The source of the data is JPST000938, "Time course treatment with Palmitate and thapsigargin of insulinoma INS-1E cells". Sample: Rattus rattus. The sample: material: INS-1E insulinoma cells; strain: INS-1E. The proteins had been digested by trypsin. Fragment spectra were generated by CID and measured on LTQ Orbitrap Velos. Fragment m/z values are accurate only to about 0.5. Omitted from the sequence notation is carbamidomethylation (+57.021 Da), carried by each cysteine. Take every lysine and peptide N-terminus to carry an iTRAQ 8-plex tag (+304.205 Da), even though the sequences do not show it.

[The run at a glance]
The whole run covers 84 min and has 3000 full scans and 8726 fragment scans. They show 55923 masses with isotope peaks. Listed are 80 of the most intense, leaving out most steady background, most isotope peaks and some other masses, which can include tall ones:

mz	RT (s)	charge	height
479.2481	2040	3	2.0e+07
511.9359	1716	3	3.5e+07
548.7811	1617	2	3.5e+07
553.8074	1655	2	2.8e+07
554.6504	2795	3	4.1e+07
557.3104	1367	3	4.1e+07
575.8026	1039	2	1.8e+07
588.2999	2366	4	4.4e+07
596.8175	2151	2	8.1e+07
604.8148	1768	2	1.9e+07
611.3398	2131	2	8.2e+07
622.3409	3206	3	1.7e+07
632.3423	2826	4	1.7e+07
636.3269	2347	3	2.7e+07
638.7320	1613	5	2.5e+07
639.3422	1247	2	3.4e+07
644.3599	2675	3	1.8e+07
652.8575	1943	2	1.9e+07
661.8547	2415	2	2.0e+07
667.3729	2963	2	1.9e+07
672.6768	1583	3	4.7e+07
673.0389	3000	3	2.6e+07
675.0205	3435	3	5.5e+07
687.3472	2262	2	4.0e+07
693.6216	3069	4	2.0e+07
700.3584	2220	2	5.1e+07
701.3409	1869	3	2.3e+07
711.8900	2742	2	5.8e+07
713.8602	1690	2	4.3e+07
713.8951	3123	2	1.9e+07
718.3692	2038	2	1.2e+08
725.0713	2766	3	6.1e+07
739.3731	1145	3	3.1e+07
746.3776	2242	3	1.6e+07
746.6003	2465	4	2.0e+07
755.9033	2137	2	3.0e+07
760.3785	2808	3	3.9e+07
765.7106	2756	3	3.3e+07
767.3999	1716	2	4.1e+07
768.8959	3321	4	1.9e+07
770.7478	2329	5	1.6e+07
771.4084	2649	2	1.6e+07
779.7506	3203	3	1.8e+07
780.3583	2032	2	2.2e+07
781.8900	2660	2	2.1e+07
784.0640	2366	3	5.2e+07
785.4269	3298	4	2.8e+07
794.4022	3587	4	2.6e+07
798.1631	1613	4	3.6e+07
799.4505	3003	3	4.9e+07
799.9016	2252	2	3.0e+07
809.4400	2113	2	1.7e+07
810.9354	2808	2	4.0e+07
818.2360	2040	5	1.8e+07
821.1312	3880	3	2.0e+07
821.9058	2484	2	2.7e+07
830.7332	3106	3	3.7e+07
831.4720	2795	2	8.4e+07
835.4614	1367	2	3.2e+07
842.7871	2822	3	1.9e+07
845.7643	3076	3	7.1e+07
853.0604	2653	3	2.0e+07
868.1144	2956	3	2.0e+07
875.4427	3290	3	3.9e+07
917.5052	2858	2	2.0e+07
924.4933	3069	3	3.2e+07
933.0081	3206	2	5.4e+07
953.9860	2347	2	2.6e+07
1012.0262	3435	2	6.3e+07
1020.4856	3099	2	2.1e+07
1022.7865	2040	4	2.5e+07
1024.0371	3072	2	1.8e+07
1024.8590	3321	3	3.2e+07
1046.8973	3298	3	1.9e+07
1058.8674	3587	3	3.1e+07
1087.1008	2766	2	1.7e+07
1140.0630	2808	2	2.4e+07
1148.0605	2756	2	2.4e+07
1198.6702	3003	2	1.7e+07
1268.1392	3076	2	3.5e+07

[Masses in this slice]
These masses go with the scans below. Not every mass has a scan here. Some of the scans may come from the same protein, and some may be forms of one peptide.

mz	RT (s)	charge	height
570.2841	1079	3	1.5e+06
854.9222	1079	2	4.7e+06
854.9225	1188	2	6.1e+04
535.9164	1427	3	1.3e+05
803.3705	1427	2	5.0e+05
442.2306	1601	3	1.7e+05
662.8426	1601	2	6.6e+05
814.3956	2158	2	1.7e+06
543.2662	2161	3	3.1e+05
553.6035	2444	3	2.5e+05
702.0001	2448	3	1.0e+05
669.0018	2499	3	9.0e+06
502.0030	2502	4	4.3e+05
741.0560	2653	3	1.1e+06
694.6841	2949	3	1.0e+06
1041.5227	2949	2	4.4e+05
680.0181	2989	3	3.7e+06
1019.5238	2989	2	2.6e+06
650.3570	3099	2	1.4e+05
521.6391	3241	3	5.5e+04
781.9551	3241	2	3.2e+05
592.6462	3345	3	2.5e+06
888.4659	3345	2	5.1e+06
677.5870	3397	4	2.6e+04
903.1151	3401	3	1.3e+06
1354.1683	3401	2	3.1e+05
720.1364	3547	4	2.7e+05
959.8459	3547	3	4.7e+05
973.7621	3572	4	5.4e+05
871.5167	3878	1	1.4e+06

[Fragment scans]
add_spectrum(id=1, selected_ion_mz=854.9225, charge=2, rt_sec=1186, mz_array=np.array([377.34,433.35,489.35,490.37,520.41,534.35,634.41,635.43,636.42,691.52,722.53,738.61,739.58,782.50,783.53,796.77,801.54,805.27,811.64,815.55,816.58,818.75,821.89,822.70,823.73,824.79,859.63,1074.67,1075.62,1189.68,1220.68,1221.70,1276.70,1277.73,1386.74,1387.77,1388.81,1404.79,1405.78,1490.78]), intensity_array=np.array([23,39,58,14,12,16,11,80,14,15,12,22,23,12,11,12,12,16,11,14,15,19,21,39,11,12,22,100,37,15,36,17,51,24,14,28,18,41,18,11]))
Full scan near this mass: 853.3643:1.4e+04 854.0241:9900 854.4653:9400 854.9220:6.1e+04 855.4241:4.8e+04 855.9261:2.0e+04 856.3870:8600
Peak labels: [(489.35, "y4"), (691.52, "y6 +SD"), (859.63, "y8 +PA"), (1074.67, "y10 +SQ"), (1189.68, "y11 +D"), (1276.70, "y12 +S"), (433.35, "b1 +Q"), (520.41, "b2 +S"), (635.43, "b3 +D"), (722.53, "b4 +S"), (1220.68, "b9"), (490.37, "y4 iso1"), (636.42, "b3 iso1"), (1075.62, "y10 iso1"), (1221.70, "b9 iso1"), (1277.73, "y12 iso1")]
Match: QSDSQPASDNLSR, near certain, 99%
Protein: Pleckstrin homology domain containing A1 (Plekha1, A0A8I5ZUX8, Rattus norvegicus)

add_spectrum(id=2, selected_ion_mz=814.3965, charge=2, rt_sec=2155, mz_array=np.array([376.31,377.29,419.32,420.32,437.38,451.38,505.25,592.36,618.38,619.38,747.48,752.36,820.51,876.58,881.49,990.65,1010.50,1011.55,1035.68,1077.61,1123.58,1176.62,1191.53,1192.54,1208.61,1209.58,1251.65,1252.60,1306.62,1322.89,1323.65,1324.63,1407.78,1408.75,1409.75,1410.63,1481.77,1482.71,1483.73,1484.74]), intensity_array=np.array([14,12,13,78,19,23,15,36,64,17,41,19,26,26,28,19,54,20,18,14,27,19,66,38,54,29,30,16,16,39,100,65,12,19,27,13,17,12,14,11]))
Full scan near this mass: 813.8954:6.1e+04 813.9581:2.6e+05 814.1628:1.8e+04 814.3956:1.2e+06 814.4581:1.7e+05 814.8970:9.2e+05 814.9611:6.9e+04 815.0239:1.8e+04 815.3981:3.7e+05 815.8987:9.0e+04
Peak labels: [(377.29, "y3 +TTR"), (505.25, "y4 +Q"), (618.38, "y5 +L"), (747.48, "y6 +E"), (876.58, "y7 +E"), (990.65, "y8 +N"), (1208.61, "y9 +W[+31.9898]"), (420.32, "b1 +D"), (752.36, "b3 +W[+31.9898]N"), (881.49, "b4 +E"), (1010.50, "b5 +E"), (1123.58, "b6 +L"), (1251.65, "b7 +Q"), (619.38, "y5 iso1"), (1011.55, "b5 iso1"), (1209.58, "y9 iso1"), (1252.60, "b7 iso1")]
Match: DW[+31.9898]NEELQTTR, very likely, 90%
Protein: Clustered mitochondria protein homolog (Cluh, A0A0U1RRV5, Rattus norvegicus)

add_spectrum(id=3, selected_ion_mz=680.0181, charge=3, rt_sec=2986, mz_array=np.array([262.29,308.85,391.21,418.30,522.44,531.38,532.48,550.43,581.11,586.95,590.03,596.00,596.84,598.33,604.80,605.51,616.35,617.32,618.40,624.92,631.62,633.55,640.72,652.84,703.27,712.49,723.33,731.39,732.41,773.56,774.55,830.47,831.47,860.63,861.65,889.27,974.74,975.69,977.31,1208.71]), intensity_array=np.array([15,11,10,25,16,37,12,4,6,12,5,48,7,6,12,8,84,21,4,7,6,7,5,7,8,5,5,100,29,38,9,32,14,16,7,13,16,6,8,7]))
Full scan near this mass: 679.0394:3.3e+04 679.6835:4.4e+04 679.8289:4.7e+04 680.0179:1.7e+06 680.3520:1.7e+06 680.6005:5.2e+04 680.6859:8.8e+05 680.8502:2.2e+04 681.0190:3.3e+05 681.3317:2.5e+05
Peak labels: [(262.29, "y2 +SR"), (391.21, "y3 +E"), (616.35, "y5 +PQ"), (308.85, "y5++"), (731.39, "y6 +D"), (830.47, "y7 +V"), (590.03, "y10++ +NSM[+15.9949]"), (633.55, "y11++ +S"), (418.30, "b1 +L"), (773.56, "b4 +LEL"), (860.63, "b5 +S"), (974.74, "b6 +N"), (1208.71, "b8 +SM[+15.9949]"), (604.80, "b8++"), (889.27, "b13++"), (598.33, "y5-H2O"), (522.44, "b7-H2O++"), (596.00, "b8-H2O++"), (531.38, "b2 or b7++"), (617.32, "y5 iso1"), (732.41, "y6 iso1"), (774.55, "b4 iso1"), (831.47, "y7 iso1"), (861.65, "b5 iso1"), (975.69, "b6 iso1")]
Match: LLELSNSM[+15.9949]VDPQESR, near certain, 99%
Protein: GPRIN family member 3 (Gprin3, A0ABK0LZG4, Rattus norvegicus)

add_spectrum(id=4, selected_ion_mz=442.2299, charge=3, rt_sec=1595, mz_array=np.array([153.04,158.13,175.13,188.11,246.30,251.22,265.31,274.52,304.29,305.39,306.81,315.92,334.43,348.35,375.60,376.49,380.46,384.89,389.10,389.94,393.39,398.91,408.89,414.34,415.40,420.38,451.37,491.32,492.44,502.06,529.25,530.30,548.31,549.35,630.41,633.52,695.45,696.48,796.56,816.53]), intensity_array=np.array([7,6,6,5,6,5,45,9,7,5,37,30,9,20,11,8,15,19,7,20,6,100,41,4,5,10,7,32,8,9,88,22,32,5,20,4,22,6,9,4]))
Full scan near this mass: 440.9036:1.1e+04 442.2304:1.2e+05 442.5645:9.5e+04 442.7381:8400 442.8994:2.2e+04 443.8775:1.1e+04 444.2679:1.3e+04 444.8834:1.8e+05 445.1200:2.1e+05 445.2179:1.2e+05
Peak labels: [(175.13, "y1 +R"), (304.29, "y2 +E"), (529.25, "y4 +PQ"), (265.31, "y4++"), (630.41, "y5 +T"), (315.92, "y5++"), (420.38, "b1 +N[+0.9840]"), (491.32, "b2 +A"), (548.31, "b3 +G"), (695.45, "b4 +F"), (348.35, "b4++"), (796.56, "b5 +T"), (398.91, "b5++"), (158.13, "y1-NH3"), (414.34, "y3-H2O"), (380.46, "y6-H2O++"), (816.53, "y7-H2O"), (408.89, "y7-H2O++"), (492.44, "b2 iso1"), (530.30, "y4 iso1"), (549.35, "b3 iso1"), (696.48, "b4 iso1")]
Match: N[+0.9840]AGFTPQER, near certain, 98%
Protein: DNA repair nuclease/redox regulator APEX1 (Apex1, P43138, Rattus norvegicus)

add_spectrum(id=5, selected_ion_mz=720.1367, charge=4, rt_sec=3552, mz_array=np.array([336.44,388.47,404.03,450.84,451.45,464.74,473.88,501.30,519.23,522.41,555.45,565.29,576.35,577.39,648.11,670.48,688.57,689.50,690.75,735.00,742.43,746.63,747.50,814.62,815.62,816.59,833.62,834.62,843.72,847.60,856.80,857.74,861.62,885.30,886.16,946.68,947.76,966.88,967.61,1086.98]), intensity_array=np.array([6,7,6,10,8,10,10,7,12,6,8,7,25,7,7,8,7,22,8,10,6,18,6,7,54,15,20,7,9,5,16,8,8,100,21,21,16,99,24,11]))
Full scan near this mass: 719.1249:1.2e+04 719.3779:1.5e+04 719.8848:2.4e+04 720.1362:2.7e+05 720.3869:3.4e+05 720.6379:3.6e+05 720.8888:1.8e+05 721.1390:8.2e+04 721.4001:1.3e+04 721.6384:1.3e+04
Peak labels: [(670.48, "y5"), (735.00, "y13++"), (856.80, "y15++ +EN"), (885.30, "y16++ +G"), (966.88, "y17++ +Y"), (576.35, "b3 +TLG"), (689.50, "b4 +L"), (746.63, "b5 +G"), (833.62, "b6 +S"), (946.68, "b7 +L"), (473.88, "b7++"), (847.60, "y15-H2O++"), (815.62, "b6-H2O"), (555.45, "y4-H2O or b8++"), (577.39, "b3 iso1"), (747.50, "b5 iso1"), (816.59, "b6-H2O iso1"), (834.62, "b6 iso1")]
Match: TLGLGSLYGENDLLGLDGDPLRER, very likely, 90%
Protein: Rho guanine nucleotide exchange factor 11 (Arhgef11, Q9ES67, Rattus norvegicus)

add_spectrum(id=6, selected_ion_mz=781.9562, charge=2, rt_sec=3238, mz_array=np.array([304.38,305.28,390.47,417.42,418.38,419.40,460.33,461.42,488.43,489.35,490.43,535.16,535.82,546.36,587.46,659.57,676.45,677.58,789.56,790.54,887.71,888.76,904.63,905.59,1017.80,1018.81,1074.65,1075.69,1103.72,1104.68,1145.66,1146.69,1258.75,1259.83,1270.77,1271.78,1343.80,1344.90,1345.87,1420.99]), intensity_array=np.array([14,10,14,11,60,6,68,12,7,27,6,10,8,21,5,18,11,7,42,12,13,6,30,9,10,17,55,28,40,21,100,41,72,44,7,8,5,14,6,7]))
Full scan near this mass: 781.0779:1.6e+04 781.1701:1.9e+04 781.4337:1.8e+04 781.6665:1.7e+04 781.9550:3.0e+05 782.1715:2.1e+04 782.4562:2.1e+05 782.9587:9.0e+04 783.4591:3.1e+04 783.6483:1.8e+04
Peak labels: [(460.33, "y4"), (676.45, "y6 +TD"), (789.56, "y7 +I"), (904.63, "y8 +D"), (1017.80, "y9 +L"), (1074.65, "y10 +G"), (1145.66, "y11 +A"), (418.38, "b1 +L"), (489.35, "b2 +A"), (546.36, "b3 +G"), (659.57, "b4 +L"), (887.71, "b6 +DI"), (1103.72, "b8 +TD"), (390.47, "a1"), (419.40, "b1 iso1"), (490.43, "b2 iso1"), (790.54, "y7 iso1"), (888.76, "b6 iso1"), (905.59, "y8 iso1"), (1075.69, "y10 iso1"), (1104.68, "b8 iso1"), (1146.69, "y11 iso1")]
Match: LAGLDITDATLR, near certain, 99%
Protein: [histone H3]-dimethyl-L-lysine(36) demethylase (Kdm2a, A6HYX1, Rattus norvegicus)

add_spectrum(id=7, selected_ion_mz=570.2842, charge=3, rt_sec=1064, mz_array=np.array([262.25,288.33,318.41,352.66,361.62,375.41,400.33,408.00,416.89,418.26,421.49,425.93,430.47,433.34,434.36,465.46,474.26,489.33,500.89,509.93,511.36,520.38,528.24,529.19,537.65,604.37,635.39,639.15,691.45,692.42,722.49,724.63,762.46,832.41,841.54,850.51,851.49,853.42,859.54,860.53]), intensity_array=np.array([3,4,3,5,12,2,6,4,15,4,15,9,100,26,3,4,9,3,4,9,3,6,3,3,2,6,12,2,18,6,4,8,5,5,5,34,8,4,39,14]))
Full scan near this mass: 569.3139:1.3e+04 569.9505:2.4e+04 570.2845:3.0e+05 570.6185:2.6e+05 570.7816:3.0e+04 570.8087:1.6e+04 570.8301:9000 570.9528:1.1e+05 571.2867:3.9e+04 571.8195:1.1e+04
The same neutral mass as scan 1, at another charge, but 2 min earlier. Recurring here: scan 1's b1, b2, b3, b4, y4, y6 and y8.
Peak labels: [(262.25, "y2 +SR"), (375.41, "y3 +L"), (489.33, "y4 +N"), (604.37, "y5 +D"), (691.45, "y6 +S"), (762.46, "y7 +A"), (859.54, "y8 +P"), (430.47, "y8++"), (433.34, "b1 +Q"), (520.38, "b2 +S"), (635.39, "b3 +D"), (722.49, "b4 +S"), (850.51, "b5 +Q"), (425.93, "b5++"), (474.26, "b6++ +P"), (509.93, "b7++ +A"), (724.63, "b11++"), (421.49, "y8-H2O++"), (832.41, "b5-H2O"), (500.89, "b7-H2O++"), (434.36, "b1 iso1"), (692.42, "y6 iso1"), (851.49, "b5 iso1"), (860.53, "y8 iso1")]
Match: QSDSQPASDNLSR, near certain, 99%
Protein: Pleckstrin homology domain containing A1 (Plekha1, A0A8I5ZUX8, Rattus norvegicus)

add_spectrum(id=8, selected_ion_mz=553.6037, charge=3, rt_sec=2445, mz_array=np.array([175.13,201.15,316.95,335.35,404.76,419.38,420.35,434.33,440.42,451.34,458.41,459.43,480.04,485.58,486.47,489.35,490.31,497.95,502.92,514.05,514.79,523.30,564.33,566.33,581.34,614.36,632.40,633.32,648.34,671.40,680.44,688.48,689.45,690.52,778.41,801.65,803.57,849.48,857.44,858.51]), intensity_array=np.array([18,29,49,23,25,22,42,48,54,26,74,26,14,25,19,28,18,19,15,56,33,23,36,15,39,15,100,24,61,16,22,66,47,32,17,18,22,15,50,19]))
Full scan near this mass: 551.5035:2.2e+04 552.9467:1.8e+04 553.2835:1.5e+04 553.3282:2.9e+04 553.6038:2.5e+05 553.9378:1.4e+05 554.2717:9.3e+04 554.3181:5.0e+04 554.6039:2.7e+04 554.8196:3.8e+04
Peak labels: -
Match: no confident match

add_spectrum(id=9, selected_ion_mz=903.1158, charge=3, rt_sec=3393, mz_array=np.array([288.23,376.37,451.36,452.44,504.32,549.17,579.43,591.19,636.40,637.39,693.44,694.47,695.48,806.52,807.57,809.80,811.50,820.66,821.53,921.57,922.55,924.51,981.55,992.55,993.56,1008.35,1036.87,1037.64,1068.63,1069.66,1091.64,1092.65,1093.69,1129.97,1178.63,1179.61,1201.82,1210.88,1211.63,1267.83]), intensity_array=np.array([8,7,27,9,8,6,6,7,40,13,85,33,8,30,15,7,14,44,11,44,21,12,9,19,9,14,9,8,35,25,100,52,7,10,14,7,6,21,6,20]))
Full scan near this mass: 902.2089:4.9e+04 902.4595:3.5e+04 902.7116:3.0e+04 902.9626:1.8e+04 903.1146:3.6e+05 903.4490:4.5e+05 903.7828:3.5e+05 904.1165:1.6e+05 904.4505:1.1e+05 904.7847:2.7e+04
Peak labels: [(288.23, "y2 +LR"), (451.36, "y3 +Y"), (579.43, "y4 +Q"), (636.40, "y5 +G"), (693.44, "y6 +G"), (1068.63, "y9 +FDL"), (376.37, "b1 +A"), (504.32, "b2 +Q"), (992.55, "b7"), (1091.64, "b8 +V"), (1178.63, "b9 +S"), (820.66, "b13++"), (1008.35, "b16++ +FDL"), (1036.87, "b17++ +G"), (1210.88, "b20++ +GQY"), (811.50, "b13-H2O++"), (1201.82, "b20-H2O++"), (806.52, "y7 or b5"), (921.57, "y8 or b6"), (452.44, "y3 iso1"), (637.39, "y5 iso1"), (694.47, "y6 iso1"), (993.56, "b7 iso1"), (1069.66, "y9 iso1"), (1092.65, "b8 iso1"), (1179.61, "b9 iso1")]
Match: AQSSQDAVSSM[+15.9949]NLFDLGGQYLR, near certain, 99%
Protein: Poly(U)-binding-splicing factor PUF60 (Puf60, Q9WV25, Rattus norvegicus)

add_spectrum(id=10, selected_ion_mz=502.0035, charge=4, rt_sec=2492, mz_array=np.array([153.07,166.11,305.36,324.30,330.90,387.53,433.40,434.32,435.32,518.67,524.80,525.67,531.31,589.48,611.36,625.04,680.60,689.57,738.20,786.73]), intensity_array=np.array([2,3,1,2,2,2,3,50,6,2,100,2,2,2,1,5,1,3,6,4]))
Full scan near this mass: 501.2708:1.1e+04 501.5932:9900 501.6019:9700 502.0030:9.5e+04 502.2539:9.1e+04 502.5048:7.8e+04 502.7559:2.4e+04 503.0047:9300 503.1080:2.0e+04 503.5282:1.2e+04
Peak labels: [(166.11, "y2++ +RR"), (625.04, "y10++"), (689.57, "y11++ +E"), (738.20, "y12++ +P"), (786.73, "y13++ +P"), (524.80, "y13+++"), (434.32, "b1 +E"), (531.31, "b2 +P"), (435.32, "b1 iso1")]
Match: EPPEAIW[+31.9898]ADDVDRR, long shot, 35%
Protein: Pyruvate kinase PKLR (Pklr, P12928, Rattus norvegicus), if the peptide is right

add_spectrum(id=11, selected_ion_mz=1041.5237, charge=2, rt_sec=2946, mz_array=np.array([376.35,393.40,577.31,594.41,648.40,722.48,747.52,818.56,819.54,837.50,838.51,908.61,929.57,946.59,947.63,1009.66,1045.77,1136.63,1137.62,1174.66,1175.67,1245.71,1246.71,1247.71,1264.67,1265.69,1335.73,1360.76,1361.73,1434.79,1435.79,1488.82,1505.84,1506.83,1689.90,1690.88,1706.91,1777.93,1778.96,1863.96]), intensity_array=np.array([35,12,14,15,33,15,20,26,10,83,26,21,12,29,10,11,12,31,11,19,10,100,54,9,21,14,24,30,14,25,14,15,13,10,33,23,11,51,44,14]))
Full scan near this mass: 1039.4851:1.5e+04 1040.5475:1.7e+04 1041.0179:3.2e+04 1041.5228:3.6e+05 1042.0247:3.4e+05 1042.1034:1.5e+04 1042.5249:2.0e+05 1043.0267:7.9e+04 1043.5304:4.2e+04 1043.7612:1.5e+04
Peak labels: [(577.31, "y5"), (648.40, "y6 +A"), (747.52, "y7 +V"), (818.56, "y8 +A"), (946.59, "y9 +Q"), (1045.77, "y10 +V"), (1174.66, "y11 +E"), (1245.71, "y12 +A"), (1360.76, "y13 +D"), (1488.82, "y14 +Q"), (1706.91, "y15 +W[+31.9898]"), (376.35, "b1 +A"), (594.41, "b2 +W[+31.9898]"), (722.48, "b3 +Q"), (837.50, "b4 +D"), (908.61, "b5 +A"), (1136.63, "b7 +EV"), (1264.67, "b8 +Q"), (1335.73, "b9 +A"), (1434.79, "b10 +V"), (1505.84, "b11 +A"), (929.57, "y9-NH3"), (1689.90, "y15-NH3"), (1009.66, "a6"), (838.51, "b4 iso1"), (947.63, "y9 iso1"), (1137.62, "b7 iso1"), (1175.67, "y11 iso1"), (1246.71, "y12 iso1"), (1265.69, "b8 iso1"), (1361.73, "y13 iso1"), (1435.79, "b10 iso1"), (1506.83, "b11 iso1"), (1690.88, "y15-NH3 iso1")]
Match: AW[+31.9898]QDAEVQAVASVESR, very likely, 90%
Protein: GPRIN family member 3 (Gprin3, A0ABK0LZG4, Rattus norvegicus)

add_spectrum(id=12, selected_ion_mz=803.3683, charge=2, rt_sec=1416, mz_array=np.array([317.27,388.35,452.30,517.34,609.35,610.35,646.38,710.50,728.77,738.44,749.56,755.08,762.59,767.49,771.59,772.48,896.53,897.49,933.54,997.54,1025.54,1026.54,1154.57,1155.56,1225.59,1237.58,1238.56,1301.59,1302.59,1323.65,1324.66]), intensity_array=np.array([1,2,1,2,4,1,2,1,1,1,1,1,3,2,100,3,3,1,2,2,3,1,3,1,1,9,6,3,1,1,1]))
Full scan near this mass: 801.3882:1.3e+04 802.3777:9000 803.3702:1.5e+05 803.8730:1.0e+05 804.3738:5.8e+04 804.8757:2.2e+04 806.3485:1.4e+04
Peak labels: [(317.27, "y3 +AAR"), (609.35, "y5 +YE"), (896.53, "y8 +SAE"), (1025.54, "y9 +E"), (1154.57, "y10 +E"), (997.54, "b6"), (610.35, "y5 iso1"), (897.49, "y8 iso1"), (1026.54, "y9 iso1"), (1155.56, "y10 iso1")]
Match: M[+15.9949]EESAEYEAAR, very likely, 90%
Protein: Transcriptional adaptor 2B (Tada2b, F7EYV9, Rattus norvegicus)

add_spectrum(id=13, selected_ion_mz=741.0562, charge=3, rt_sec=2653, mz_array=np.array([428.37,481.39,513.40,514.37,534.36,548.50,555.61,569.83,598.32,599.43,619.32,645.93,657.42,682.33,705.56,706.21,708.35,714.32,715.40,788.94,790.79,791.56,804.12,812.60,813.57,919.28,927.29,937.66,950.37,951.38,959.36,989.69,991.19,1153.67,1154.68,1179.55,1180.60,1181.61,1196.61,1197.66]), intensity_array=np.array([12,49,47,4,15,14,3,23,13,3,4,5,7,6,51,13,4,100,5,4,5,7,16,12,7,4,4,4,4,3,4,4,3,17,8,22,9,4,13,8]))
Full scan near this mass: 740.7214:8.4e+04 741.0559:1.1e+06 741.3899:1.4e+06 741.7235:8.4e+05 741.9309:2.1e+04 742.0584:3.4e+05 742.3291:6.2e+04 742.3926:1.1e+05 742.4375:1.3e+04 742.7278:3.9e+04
Peak labels: -
Match: unknown

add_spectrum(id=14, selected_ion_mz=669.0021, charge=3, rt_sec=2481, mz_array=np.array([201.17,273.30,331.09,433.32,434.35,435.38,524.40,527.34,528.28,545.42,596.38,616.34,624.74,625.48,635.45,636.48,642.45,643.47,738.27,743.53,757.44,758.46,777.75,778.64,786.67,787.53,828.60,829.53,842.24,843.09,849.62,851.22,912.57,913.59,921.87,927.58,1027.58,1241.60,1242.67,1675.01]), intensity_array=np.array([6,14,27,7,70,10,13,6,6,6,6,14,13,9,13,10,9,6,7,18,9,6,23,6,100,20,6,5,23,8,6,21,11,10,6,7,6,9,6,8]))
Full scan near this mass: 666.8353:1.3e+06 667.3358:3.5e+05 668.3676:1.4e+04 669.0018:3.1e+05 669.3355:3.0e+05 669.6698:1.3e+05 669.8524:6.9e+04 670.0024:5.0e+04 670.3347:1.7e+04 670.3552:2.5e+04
Peak labels: [(545.42, "y4"), (273.30, "y4++"), (624.74, "y10++"), (738.27, "y12++ +PE"), (786.67, "y13++ +P"), (434.35, "b1 +E"), (757.44, "b4 +PPE"), (828.60, "b5 +A"), (1675.01, "b12"), (527.34, "y4-H2O"), (642.45, "y5-H2O"), (331.09, "y2 or y5++"), (777.75, "y13-H2O++ or y13-NH3++"), (435.38, "b1 iso1")]
Match: EPPEAIW[+31.9898]ADDVDRR, toss-up, 40%
Protein: Pyruvate kinase PKLR (Pklr, P12928, Rattus norvegicus), if the peptide is right

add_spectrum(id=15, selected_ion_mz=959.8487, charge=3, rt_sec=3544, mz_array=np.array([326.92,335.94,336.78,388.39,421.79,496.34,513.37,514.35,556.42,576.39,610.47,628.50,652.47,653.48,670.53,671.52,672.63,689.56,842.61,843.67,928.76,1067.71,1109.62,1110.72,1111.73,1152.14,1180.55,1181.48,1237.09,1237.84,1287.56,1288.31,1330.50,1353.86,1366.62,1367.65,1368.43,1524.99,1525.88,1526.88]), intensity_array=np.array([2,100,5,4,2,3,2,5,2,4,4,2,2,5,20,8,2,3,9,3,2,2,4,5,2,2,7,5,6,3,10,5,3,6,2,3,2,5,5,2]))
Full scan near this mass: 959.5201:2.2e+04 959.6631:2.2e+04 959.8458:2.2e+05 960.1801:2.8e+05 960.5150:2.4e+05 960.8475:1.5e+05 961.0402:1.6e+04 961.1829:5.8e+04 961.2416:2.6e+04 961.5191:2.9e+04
Same neutral mass as scan 5, at another charge and at about the same time. The peaks in common include that scan's b3, b4 and y5.
Peak labels: [(670.53, "y5"), (335.94, "y5++"), (842.61, "y7 +GD"), (421.79, "y7++"), (1353.86, "y12"), (1237.09, "y23++"), (576.39, "b3 +TLG"), (689.56, "b4 +L"), (1524.99, "b12"), (1287.56, "b22++"), (556.42, "y4-NH3"), (652.47, "y5-H2O"), (653.48, "y5-NH3"), (1110.72, "y10-NH3"), (928.76, "b7-H2O"), (843.67, "y7 iso1"), (1111.73, "y10-NH3 iso1"), (1525.88, "b12 iso1")]
Match: TLGLGSLYGENDLLGLDGDPLRER, very likely, 90%
Protein: Rho guanine nucleotide exchange factor 11 (Arhgef11, Q9ES67, Rattus norvegicus)

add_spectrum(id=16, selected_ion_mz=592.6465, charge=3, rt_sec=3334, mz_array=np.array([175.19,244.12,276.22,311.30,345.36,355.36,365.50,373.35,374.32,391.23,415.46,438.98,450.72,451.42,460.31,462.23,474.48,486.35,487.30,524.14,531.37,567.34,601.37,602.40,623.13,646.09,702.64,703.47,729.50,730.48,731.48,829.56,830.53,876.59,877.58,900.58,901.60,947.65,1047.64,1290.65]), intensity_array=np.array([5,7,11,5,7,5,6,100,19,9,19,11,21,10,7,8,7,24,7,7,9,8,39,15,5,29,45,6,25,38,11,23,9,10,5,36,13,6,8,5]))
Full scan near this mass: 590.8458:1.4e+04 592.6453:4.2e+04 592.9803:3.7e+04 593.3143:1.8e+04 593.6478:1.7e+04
Peak labels: [(175.19, "y1 +R"), (276.22, "y2 +T"), (373.35, "y3 +P"), (486.35, "y4 +L"), (601.37, "y5 +D"), (729.50, "y6 +Q"), (365.50, "y6++"), (876.59, "y7 +F"), (438.98, "y7++"), (947.65, "y8 +A"), (474.48, "y8++"), (567.34, "b2 +DF"), (730.48, "b3 +Y"), (829.56, "b4 +V"), (415.46, "b4++"), (900.58, "b5 +A"), (1047.64, "b6 +F"), (1290.65, "b8 +QD"), (646.09, "b8++"), (702.64, "b9++ +L"), (355.36, "y3-H2O"), (374.32, "y3 iso1"), (487.30, "y4 iso1"), (602.40, "y5 iso1"), (731.48, "b3 iso1"), (830.53, "b4 iso1"), (877.58, "y7 iso1"), (901.60, "b5 iso1")]
Match: DFYVAFQDLPTR, near certain, 99%
Protein: DNA replication licensing factor MCM6 (Mcm6, A0ABK0L4H1, Rattus norvegicus)

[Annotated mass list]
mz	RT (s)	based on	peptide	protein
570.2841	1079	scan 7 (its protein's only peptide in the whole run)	QSDSQPASDNLSR	Plekha1 (rests on one peptide)
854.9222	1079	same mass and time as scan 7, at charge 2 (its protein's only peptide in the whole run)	QSDSQPASDNLSR	Plekha1 (rests on one peptide)
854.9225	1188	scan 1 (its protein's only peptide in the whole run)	QSDSQPASDNLSR	Plekha1 (rests on one peptide)
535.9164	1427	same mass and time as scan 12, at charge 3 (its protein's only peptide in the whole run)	M[+15.9949]EESAEYEAAR	Tada2b (rests on one peptide)
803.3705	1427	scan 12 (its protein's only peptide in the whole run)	M[+15.9949]EESAEYEAAR	Tada2b (rests on one peptide)
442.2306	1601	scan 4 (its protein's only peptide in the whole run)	N[+0.9840]AGFTPQER	Apex1 (rests on one peptide)
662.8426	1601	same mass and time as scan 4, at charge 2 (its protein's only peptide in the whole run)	N[+0.9840]AGFTPQER	Apex1 (rests on one peptide)
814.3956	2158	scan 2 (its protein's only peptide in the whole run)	DW[+31.9898]NEELQTTR	Cluh (rests on one peptide)
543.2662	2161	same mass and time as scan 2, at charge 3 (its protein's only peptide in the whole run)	DW[+31.9898]NEELQTTR	Cluh (rests on one peptide)
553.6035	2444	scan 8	unknown	-
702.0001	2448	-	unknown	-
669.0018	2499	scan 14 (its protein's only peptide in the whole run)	EPPEAIW[+31.9898]ADDVDRR (only a guess)	Pklr, if the peptide is right (rests on one peptide)
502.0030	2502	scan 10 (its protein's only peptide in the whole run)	EPPEAIW[+31.9898]ADDVDRR (only a guess)	Pklr, if the peptide is right (rests on one peptide)
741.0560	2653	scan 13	unknown	-
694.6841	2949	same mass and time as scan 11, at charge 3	AW[+31.9898]QDAEVQAVASVESR	Gprin3
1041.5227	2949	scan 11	AW[+31.9898]QDAEVQAVASVESR	Gprin3
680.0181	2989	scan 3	LLELSNSM[+15.9949]VDPQESR	Gprin3
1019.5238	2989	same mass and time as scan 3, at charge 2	LLELSNSM[+15.9949]VDPQESR	Gprin3
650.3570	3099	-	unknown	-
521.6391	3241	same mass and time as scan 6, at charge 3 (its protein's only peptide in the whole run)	LAGLDITDATLR	Kdm2a (rests on one peptide)
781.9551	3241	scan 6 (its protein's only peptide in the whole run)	LAGLDITDATLR	Kdm2a (rests on one peptide)
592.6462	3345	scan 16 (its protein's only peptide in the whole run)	DFYVAFQDLPTR	Mcm6 (rests on one peptide)
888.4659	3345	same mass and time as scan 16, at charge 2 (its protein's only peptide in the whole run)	DFYVAFQDLPTR	Mcm6 (rests on one peptide)
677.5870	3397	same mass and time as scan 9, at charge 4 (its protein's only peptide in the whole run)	AQSSQDAVSSM[+15.9949]NLFDLGGQYLR	Puf60 (rests on one peptide)
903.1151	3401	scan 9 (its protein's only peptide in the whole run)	AQSSQDAVSSM[+15.9949]NLFDLGGQYLR	Puf60 (rests on one peptide)
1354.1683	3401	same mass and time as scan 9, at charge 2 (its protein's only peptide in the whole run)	AQSSQDAVSSM[+15.9949]NLFDLGGQYLR	Puf60 (rests on one peptide)
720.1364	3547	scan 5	TLGLGSLYGENDLLGLDGDPLRER	Arhgef11
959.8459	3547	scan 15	TLGLGSLYGENDLLGLDGDPLRER	Arhgef11
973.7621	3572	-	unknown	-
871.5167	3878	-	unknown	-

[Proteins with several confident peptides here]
- Scans 3 and 11: 2 peptides of GPRIN family member 3 (Gprin3, A0ABK0LZG4, Rattus norvegicus). These scans cover residues 361-376 and 417-431 of its 812 residues.